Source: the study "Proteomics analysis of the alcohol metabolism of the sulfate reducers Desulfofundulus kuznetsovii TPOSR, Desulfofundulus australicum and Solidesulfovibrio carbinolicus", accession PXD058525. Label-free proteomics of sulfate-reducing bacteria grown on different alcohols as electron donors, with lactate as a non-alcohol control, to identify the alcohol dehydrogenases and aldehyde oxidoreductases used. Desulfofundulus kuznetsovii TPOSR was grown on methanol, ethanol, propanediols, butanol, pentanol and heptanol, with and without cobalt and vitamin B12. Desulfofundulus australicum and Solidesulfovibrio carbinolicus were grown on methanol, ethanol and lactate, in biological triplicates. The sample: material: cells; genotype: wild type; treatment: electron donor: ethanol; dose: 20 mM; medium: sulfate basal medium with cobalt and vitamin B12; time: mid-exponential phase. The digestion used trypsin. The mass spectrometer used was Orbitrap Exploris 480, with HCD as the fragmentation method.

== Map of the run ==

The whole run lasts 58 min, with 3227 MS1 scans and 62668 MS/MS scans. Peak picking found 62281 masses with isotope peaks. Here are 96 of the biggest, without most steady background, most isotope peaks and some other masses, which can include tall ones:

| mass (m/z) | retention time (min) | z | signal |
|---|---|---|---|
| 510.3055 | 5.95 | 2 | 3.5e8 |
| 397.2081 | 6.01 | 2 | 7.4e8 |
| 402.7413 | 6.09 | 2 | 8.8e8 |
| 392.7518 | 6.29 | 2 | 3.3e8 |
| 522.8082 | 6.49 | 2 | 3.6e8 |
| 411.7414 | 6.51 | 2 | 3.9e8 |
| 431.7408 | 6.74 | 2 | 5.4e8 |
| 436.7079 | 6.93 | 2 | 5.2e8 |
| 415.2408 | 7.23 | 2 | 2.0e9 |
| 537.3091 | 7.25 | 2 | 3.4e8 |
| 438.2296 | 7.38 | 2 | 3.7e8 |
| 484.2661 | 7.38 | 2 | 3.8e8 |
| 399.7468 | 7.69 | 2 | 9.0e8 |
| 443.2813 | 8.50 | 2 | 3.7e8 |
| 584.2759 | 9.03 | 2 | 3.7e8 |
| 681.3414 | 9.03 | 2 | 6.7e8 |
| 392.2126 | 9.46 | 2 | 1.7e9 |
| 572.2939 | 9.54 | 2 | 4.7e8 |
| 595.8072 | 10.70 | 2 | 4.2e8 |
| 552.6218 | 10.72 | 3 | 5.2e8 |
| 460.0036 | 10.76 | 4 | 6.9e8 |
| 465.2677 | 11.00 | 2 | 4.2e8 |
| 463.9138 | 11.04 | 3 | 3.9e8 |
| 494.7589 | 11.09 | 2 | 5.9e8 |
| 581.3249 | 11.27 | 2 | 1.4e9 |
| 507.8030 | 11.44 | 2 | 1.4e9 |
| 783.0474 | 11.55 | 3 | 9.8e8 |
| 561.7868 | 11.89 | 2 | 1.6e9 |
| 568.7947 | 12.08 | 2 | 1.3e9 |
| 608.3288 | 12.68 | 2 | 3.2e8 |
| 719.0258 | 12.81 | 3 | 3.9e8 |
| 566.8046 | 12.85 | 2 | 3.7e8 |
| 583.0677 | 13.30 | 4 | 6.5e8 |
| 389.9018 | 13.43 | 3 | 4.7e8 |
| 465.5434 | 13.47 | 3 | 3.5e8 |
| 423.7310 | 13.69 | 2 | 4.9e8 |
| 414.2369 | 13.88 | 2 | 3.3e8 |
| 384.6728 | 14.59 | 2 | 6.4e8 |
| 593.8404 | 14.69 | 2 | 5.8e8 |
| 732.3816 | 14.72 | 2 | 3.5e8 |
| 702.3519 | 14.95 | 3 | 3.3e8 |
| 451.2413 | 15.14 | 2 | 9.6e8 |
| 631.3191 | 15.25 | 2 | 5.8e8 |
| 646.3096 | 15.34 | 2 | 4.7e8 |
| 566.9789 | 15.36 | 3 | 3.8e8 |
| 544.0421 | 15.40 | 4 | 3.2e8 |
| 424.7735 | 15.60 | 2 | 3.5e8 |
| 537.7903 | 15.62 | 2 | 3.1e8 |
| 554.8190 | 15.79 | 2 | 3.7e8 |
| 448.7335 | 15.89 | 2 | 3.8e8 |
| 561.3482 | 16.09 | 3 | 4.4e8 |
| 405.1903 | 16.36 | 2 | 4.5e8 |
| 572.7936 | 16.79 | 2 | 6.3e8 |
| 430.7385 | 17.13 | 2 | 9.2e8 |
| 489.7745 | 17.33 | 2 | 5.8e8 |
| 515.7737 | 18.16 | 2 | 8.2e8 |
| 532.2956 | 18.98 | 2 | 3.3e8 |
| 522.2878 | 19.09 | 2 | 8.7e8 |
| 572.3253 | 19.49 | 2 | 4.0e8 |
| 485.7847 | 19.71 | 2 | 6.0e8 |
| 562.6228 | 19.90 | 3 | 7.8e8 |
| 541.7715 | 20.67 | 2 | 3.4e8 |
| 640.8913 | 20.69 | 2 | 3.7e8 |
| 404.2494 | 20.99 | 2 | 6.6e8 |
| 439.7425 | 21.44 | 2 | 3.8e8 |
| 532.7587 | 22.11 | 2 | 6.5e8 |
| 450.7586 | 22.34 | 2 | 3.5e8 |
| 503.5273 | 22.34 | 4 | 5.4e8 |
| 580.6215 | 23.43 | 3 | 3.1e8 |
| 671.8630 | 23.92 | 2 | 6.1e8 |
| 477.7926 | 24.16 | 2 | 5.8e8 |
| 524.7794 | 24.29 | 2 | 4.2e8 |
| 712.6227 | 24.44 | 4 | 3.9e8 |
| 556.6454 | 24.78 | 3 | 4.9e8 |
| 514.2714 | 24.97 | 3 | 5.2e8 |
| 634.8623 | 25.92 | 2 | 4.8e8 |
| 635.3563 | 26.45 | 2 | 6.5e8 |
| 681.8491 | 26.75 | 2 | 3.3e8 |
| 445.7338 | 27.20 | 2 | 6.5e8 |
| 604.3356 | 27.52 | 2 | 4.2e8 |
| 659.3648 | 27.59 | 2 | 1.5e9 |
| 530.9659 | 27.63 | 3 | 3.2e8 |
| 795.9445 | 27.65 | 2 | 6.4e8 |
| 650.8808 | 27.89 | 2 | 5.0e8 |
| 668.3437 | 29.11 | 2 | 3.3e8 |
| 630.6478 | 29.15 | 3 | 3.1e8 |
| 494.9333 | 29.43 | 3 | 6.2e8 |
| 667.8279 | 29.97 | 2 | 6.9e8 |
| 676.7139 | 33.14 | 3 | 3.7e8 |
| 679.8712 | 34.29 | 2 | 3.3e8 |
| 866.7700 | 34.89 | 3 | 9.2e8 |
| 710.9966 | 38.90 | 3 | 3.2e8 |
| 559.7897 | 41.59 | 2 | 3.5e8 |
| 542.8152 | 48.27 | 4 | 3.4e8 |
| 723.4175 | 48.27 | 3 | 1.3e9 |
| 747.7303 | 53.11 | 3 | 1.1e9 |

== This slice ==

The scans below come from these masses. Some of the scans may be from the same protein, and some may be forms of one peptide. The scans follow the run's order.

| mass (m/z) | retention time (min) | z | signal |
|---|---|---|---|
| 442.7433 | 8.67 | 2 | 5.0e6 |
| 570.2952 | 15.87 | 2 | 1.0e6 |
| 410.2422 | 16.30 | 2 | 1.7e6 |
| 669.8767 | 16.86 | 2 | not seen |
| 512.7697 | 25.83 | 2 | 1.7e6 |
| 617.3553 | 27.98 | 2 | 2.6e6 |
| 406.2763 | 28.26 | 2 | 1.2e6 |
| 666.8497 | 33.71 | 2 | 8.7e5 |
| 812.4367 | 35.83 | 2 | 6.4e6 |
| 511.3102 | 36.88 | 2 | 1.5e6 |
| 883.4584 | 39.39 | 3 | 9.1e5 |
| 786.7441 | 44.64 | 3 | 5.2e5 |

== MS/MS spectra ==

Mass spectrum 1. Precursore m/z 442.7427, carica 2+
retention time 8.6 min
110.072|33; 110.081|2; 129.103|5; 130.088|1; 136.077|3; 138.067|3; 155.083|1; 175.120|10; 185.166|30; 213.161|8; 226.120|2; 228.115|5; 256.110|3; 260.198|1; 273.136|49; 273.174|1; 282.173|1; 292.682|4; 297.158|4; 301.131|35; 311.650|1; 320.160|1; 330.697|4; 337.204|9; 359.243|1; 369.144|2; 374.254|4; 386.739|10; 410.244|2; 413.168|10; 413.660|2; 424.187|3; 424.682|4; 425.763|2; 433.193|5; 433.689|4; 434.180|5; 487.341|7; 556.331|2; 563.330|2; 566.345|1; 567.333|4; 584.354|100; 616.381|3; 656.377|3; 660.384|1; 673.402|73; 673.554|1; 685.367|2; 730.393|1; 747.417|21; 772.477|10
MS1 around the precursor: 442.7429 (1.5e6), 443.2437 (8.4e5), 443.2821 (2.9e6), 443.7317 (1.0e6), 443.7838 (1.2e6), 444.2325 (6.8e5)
Matched peaks:
mz,ion
175.120,y1
359.243,y3
584.354,y5
292.682,y5(2+)
747.417,y6
301.131,b2
567.333,y5-17
730.393,y6-17
273.136,a2
226.120,internal PQ
297.158,internal PQA
410.244,internal PQAL
110.072,Imm-H
136.077,Imm-Y
Call: HYPQALR
Estimated confidence: 0.90
Source protein: D-alanyl-D-alanine carboxypeptidase (C3Y92_08925, A0A4P6HJP3, Solidesulfovibrio carbinolicus)
Apparently also in the isolation window: LVGEIAKR [z=2] - b2 213.161, y3 374.254, y4 487.341, y5 616.381, y6 673.402, y7 772.477

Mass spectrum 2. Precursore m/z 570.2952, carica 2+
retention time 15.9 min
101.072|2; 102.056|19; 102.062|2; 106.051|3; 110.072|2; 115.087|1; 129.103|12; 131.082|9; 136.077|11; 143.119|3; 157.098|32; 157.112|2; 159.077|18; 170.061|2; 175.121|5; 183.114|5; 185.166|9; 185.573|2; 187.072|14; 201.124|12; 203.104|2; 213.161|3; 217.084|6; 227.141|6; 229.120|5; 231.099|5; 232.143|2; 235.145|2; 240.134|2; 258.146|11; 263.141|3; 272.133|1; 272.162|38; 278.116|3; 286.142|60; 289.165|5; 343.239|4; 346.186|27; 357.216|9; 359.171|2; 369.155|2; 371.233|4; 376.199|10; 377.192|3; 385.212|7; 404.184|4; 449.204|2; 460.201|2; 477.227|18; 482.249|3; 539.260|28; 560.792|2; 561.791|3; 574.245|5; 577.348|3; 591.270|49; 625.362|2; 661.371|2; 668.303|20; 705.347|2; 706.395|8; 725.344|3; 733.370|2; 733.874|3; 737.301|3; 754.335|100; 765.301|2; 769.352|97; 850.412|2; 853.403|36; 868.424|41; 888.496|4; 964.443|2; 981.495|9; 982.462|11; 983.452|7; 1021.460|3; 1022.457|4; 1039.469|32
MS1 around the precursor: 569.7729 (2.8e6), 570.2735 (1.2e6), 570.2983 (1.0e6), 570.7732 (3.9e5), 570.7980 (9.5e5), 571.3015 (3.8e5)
Matched peaks:
mz,ion
175.121,y1
232.143,y2
376.199,y4
539.260,y5
668.303,y6
769.352,y7
868.424,y8
981.495,y9
159.077,b2
272.162,b3
371.233,b4
359.171,y4-17
850.412,y8-18
482.249,y9-18(2+)
131.082,a2
343.239,a4
102.056,Imm-E
136.077,Imm-Y
Call: SALVTEYGSGR
Estimated confidence: 0.90
Source protein: D-alanyl-D-alanine carboxypeptidase (C3Y92_08925, A0A4P6HJP3, Solidesulfovibrio carbinolicus)
Apparently also in the isolation window: VGEVYNMGGGR [z=2] - b2 157.098, b3 286.142, y3 289.165, y4 346.186, b4 385.212, y5 477.227, y6 591.270, y7 754.335, y8 853.403, y10 1039.469

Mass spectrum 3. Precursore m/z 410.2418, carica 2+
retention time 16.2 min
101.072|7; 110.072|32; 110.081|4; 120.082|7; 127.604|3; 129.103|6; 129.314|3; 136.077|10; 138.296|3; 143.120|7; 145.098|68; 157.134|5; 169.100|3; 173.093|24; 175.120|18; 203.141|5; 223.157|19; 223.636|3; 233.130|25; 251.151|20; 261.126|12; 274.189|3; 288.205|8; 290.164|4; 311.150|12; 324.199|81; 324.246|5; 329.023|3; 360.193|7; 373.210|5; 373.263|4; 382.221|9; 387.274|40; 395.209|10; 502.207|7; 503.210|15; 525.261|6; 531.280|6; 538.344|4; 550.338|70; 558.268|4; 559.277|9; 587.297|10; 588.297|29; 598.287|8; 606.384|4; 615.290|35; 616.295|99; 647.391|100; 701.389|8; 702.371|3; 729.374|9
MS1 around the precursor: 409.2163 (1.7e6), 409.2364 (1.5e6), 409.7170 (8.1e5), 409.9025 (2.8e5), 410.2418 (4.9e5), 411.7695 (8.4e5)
Matched peaks:
mz,ion
175.120,y1
288.205,y2
387.274,y3
550.338,y4
647.391,y5
324.199,y5(2+)
173.093,b2
145.098,a2
169.100,internal AP
233.130,internal PY-28
261.126,internal PY
360.193,internal PYV
136.077,Imm-Y
Call: TAPYVLR
Estimated confidence: 0.90
Source protein: Oxidoreductase (C3Y92_19035, A0A4P6HSU5, Solidesulfovibrio carbinolicus)

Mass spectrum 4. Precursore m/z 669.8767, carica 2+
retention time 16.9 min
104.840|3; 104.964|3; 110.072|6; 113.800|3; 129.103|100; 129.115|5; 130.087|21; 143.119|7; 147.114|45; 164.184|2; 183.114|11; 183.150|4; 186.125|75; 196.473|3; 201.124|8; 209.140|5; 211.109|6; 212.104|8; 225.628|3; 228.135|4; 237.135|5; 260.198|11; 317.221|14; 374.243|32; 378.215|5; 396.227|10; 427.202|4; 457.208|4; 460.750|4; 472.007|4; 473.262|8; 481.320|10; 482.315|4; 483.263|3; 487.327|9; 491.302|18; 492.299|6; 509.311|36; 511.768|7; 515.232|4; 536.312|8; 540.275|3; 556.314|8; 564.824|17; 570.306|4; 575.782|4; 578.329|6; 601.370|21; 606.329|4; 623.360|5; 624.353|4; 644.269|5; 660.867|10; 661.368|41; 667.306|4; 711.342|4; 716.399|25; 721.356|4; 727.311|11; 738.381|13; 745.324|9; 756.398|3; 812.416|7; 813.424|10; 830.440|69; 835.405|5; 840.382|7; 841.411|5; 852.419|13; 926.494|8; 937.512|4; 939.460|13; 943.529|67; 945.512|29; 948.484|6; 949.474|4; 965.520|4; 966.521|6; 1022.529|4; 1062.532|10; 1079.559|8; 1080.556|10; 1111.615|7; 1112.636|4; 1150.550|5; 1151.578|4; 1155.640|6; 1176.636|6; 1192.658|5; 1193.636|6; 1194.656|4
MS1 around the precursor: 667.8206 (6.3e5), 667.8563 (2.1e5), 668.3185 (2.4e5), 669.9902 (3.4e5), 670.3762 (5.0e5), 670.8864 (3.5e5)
Matched peaks:
mz,ion
147.114,y1
260.198,y2
317.221,y3
374.243,y4
487.327,y5
852.419,b8
965.520,b9
483.263,b9(2+)
1022.529,b10
511.768,b10(2+)
1079.559,b11
540.275,b11(2+)
1192.658,b12
129.103,y1-18
130.087,y1-17
835.405,b8-17
948.484,b9-17
1062.532,b11-17
937.512,a9
660.867,parent-18(2+)
661.368,parent-17(2+)
228.135,internal GLG
492.299,internal IIQH
110.072,Imm-H
1080.556,b11 13C
Call: SSEIIQHGLGGIK
Estimated confidence: 0.90
Source protein: Conjugal transfer protein TraG (C3Y92_02260, A0A4P6HI01, Solidesulfovibrio carbinolicus)

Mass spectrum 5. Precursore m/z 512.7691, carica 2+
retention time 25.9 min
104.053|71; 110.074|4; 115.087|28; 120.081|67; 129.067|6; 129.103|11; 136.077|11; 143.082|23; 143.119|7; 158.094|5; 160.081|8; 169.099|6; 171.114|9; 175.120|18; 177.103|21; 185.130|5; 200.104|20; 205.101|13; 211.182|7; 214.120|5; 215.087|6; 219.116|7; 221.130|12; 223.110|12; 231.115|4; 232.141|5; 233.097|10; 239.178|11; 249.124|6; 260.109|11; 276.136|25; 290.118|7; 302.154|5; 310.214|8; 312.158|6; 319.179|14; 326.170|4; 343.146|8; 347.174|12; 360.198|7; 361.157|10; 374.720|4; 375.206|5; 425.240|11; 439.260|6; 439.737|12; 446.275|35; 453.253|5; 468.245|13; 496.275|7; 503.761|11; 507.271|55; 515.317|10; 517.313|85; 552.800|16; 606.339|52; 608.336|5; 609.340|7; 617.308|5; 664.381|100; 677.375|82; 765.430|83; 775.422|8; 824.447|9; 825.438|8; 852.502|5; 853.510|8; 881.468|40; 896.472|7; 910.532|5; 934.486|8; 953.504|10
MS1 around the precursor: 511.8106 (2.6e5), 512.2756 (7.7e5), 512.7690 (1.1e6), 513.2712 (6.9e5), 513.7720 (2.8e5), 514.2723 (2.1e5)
Matched peaks:
mz,ion
175.120,y1
446.275,y4
517.313,y5
664.381,y6
765.430,y7
896.472,y8
129.067,b2
260.109,b3
361.157,b4
158.094,y1-17
439.737,y8-18(2+)
468.245,y9-18(2+)
343.146,b4-18
503.761,parent-18(2+)
185.130,internal AL
205.101,internal MT-28
215.087,internal MT-18
219.116,internal FA
221.130,internal TF-28
231.115,internal TF-18
233.097,internal MT
249.124,internal TF
290.118,internal GMT
104.053,Imm-M
120.081,Imm-F
Call: AGMTFASALR
Estimated confidence: 0.99
Source protein: General secretion pathway protein GspE (C3Y92_17045, A0A4P6HP28, Solidesulfovibrio carbinolicus)

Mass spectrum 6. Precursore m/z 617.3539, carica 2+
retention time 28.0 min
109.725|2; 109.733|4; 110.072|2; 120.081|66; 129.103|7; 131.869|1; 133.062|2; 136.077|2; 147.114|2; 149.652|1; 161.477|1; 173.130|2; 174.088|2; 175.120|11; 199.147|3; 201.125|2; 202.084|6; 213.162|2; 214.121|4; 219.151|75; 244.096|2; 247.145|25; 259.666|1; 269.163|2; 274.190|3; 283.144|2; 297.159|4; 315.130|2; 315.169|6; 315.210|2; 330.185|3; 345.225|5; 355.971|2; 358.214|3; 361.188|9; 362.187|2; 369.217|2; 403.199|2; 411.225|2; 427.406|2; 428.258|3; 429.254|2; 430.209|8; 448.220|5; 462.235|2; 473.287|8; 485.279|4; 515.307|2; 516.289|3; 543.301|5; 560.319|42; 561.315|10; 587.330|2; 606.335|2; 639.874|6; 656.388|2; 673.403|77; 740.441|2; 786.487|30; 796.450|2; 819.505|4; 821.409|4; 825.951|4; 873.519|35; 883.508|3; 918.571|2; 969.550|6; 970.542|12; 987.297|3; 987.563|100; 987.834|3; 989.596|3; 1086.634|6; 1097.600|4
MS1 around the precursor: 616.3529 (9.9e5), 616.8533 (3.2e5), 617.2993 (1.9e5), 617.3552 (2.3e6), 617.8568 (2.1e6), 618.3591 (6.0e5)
Matched peaks:
mz,ion
175.120,y1
274.190,y2
345.225,y3
473.287,y4
560.319,y5
673.403,y6
786.487,y7
873.519,y8
987.563,y9
1086.634,y10
247.145,b2
361.188,b3
448.220,b4
428.258,y8-18(2+)
969.550,y9-18
970.542,y9-17
485.279,y9-18(2+)
430.209,b4-18
543.301,b5-18
219.151,a2
173.130,internal SL-28
174.088,internal NS-28
201.125,internal SL
202.084,internal NS
214.121,internal VN
297.159,internal NSL-18
315.169,internal NSL
120.081,Imm-F
Call: FVNSLLSQAVR
Estimated confidence: 0.99
Source protein: General secretion pathway protein GspE (C3Y92_17045, A0A4P6HP28, Solidesulfovibrio carbinolicus)

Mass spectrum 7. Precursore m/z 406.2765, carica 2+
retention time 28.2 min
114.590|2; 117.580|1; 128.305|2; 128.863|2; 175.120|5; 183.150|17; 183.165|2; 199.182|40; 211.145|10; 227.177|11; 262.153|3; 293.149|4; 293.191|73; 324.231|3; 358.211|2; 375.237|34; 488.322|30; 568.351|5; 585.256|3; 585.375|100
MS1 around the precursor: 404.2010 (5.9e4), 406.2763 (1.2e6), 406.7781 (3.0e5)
Matched peaks:
mz,ion
175.120,y1
262.153,y2
375.237,y3
488.322,y4
585.375,y5
293.191,y5(2+)
227.177,b2
324.231,b3
358.211,y3-17
568.351,y5-17
199.182,a2
183.150,internal LP-28
211.145,internal LP
Call: ILPIISR
Estimated confidence: 0.65
Not ruled out: LLPLLSR (prob. 0.30)
The I/L forms fit the peaks equally well.
Source protein: General secretion pathway protein GspE (C3Y92_17045, A0A4P6HP28, Solidesulfovibrio carbinolicus)

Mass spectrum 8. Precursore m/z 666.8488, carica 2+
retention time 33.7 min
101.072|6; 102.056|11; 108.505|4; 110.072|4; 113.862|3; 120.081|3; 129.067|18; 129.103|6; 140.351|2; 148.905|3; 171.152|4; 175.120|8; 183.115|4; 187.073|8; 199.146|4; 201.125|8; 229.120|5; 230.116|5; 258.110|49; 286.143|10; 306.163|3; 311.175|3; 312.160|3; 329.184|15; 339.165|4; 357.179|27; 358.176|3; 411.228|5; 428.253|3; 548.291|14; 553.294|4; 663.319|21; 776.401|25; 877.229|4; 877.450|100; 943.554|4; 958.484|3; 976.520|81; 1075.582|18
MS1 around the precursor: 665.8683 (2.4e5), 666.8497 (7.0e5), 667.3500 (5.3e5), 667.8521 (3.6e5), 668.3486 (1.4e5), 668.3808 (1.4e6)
Matched peaks:
mz,ion
175.120,y1
306.163,y2
548.291,y4
663.319,y5
776.401,y6
877.450,y7
976.520,y8
1075.582,y9
129.067,b2
258.110,b3
357.179,b4
339.165,b4-18
101.072,a2
230.116,a3
329.184,a4
171.152,internal VV-28
183.115,internal VT-18
187.073,internal GE
199.146,internal VV
201.125,internal VT
229.120,internal EV
286.143,internal GEV
102.056,Imm-E
Call: AGEVVTLDELMR
Estimated confidence: 0.99
Source protein: D-alanyl-D-alanine carboxypeptidase (C3Y92_08925, A0A4P6HJP3, Solidesulfovibrio carbinolicus)

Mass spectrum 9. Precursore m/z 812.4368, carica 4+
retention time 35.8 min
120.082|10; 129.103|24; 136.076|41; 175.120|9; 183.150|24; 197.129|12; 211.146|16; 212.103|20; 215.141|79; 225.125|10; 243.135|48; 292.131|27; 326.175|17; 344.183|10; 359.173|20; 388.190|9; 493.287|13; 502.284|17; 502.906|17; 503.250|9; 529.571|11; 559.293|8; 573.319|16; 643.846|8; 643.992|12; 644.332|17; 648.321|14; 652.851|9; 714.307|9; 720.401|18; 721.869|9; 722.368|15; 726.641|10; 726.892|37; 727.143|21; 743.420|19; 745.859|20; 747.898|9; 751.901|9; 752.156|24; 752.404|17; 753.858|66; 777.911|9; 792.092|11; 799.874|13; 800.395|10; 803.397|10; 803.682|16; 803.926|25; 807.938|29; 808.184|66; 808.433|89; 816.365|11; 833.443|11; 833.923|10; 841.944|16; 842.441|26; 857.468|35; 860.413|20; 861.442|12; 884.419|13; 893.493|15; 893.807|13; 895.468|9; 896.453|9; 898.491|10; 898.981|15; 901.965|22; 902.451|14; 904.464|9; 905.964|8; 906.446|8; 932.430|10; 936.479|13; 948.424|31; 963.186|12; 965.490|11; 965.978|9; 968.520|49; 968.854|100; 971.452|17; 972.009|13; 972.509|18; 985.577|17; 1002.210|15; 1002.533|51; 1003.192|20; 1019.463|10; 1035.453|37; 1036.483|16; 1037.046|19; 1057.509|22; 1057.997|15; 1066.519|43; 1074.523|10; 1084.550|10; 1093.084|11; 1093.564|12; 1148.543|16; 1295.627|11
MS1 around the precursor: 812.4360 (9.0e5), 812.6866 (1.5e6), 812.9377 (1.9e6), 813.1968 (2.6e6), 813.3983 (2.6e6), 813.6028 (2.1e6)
Matched peaks: no assignments
Call: unidentified

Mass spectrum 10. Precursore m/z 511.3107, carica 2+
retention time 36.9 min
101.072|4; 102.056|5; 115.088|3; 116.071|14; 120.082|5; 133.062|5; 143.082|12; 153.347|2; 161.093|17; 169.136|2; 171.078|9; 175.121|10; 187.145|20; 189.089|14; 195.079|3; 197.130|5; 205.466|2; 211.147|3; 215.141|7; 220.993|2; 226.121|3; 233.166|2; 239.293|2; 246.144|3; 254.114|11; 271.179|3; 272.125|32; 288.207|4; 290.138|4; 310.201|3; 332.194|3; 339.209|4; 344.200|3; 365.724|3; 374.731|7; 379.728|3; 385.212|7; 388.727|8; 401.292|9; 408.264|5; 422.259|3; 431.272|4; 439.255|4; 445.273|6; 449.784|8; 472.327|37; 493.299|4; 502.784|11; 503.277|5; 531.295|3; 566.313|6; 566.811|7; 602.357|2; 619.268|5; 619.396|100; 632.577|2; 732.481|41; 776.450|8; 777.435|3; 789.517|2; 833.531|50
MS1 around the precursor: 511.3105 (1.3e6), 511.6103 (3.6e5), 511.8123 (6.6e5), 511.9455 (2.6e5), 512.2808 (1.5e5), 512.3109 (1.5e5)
Matched peaks:
mz,ion
175.121,y1
288.207,y2
401.292,y3
472.327,y4
619.396,y5
310.201,y5(2+)
732.481,y6
833.531,y7
189.089,b2
290.138,b3
271.179,y2-17
408.264,y7-18(2+)
171.078,b2-18
272.125,b3-18
385.212,b4-18
161.093,a2
187.145,internal TL-28
197.130,internal TL-18
215.141,internal TL
120.082,Imm-F
Call: STTLFALLR
Estimated confidence: 0.99
Source protein: General secretion pathway protein GspE (C3Y92_17045, A0A4P6HP28, Solidesulfovibrio carbinolicus)

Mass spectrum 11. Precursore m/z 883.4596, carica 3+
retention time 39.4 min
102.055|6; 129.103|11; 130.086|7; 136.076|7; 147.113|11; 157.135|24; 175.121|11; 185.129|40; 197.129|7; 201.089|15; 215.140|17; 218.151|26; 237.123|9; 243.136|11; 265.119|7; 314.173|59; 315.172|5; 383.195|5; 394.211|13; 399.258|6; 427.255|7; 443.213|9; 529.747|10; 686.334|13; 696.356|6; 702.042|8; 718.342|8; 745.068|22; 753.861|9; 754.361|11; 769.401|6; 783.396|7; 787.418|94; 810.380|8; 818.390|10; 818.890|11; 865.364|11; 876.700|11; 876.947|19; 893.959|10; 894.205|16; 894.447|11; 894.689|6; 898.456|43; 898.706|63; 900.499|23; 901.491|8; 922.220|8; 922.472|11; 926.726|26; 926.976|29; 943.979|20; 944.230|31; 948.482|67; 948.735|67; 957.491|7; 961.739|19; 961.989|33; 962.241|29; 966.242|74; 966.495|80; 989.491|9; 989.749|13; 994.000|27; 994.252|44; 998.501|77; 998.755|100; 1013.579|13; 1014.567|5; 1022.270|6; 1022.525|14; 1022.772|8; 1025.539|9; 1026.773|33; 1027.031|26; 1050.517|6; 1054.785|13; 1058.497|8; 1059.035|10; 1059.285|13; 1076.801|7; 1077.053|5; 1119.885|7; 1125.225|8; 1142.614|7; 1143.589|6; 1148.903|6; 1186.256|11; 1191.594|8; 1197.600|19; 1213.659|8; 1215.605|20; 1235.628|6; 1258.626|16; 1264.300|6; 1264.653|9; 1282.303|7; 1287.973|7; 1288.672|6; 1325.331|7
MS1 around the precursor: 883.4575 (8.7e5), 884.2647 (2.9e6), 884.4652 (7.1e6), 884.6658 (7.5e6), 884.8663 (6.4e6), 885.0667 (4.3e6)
Matched peaks:
mz,ion
175.121,y1
787.418,y7
394.211,y7(2+)
900.499,y8
1013.579,y9
1142.614,y10
1213.659,y11
265.119,b2
810.380,b6
718.342,b12(2+)
753.861,b13(2+)
818.390,b14(2+)
769.401,y7-18
989.491,b8-17
922.472,b16-18(2+)
237.123,a2
102.055,Imm-E
136.076,Imm-Y
754.361,b13(2+) 13C
818.890,b14(2+) 13C
Call: YTPERYPVNSDLAELLPAEMALR
Estimated confidence: 0.90
Source protein: General secretion pathway protein GspE (C3Y92_17045, A0A4P6HP28, Solidesulfovibrio carbinolicus)

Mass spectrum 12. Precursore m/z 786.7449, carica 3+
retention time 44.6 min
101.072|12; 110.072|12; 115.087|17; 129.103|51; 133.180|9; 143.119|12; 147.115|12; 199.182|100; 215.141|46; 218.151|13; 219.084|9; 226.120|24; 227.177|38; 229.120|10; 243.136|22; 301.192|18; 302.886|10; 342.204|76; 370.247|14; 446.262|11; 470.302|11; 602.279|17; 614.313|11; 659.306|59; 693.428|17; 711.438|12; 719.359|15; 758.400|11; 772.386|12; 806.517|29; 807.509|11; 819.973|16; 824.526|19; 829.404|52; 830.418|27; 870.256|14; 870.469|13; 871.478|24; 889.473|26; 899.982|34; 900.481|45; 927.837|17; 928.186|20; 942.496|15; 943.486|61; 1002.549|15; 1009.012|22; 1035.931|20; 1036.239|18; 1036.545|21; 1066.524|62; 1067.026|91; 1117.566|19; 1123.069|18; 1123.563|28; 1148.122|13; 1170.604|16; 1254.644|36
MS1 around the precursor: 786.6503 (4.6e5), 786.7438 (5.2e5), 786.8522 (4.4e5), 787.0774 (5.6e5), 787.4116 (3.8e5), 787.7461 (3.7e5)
Matched peaks:
mz,ion
147.115,y1
218.151,y2
446.262,y4
719.359,y7
889.473,y9
1002.549,y10
1117.566,y11
1254.644,y12
871.478,y17(2+)
899.982,y18(2+)
943.486,y19(2+)
1009.012,y20(2+)
1066.524,y21(2+)
1123.069,y22(2+)
227.177,b2
342.204,b3
129.103,y1-18
614.313,y6-18
199.182,a2
110.072,Imm-H
900.481,y18(2+) 13C
1067.026,y21(2+) 13C
1123.563,y22(2+) 13C
Call: LLDMSGGGLFLHDLGLSADDLAK
Estimated confidence: 0.99
Source protein: General secretion pathway protein GspE (C3Y92_17045, A0A4P6HP28, Solidesulfovibrio carbinolicus)

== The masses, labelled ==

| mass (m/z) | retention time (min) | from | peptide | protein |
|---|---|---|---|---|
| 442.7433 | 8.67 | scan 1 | HYPQALR | D-alanyl-D-alanine carboxypeptidase (A0A4P6HJP3) |
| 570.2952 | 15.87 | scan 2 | SALVTEYGSGR | D-alanyl-D-alanine carboxypeptidase (A0A4P6HJP3) |
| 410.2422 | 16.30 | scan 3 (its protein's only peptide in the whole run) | TAPYVLR | Oxidoreductase (A0A4P6HSU5) (rests on one peptide) |
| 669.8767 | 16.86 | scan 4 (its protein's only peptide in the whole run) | SSEIIQHGLGGIK | Conjugal transfer protein TraG (A0A4P6HI01) (rests on one peptide) |
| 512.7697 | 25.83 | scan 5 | AGMTFASALR | General secretion pathway protein GspE (A0A4P6HP28) |
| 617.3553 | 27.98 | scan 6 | FVNSLLSQAVR | General secretion pathway protein GspE (A0A4P6HP28) |
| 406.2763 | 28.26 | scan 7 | ILPIISR (I or L uncertain) | General secretion pathway protein GspE (A0A4P6HP28) |
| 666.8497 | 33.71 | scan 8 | AGEVVTLDELMR | D-alanyl-D-alanine carboxypeptidase (A0A4P6HJP3) |
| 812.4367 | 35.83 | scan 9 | unlabelled | - |
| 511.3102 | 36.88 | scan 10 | STTLFALLR | General secretion pathway protein GspE (A0A4P6HP28) |
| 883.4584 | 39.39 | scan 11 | YTPERYPVNSDLAELLPAEMALR | General secretion pathway protein GspE (A0A4P6HP28) |
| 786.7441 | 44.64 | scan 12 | LLDMSGGGLFLHDLGLSADDLAK | General secretion pathway protein GspE (A0A4P6HP28) |

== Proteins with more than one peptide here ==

- Scans 1, 2 and 8: 3 peptides of D-alanyl-D-alanine carboxypeptidase (C3Y92_08925, A0A4P6HJP3, Solidesulfovibrio carbinolicus). These scans cover residues 32-42, 100-111 and 181-187 of its 358 residues.
- Scans 5, 6, 7, 10, 11 and 12: 6 peptides of General secretion pathway protein GspE (C3Y92_17045, A0A4P6HP28, Solidesulfovibrio carbinolicus). These scans cover residues 66-88, 191-201, 237-243, 291-313, 336-344 and 376-385 of its 569 residues.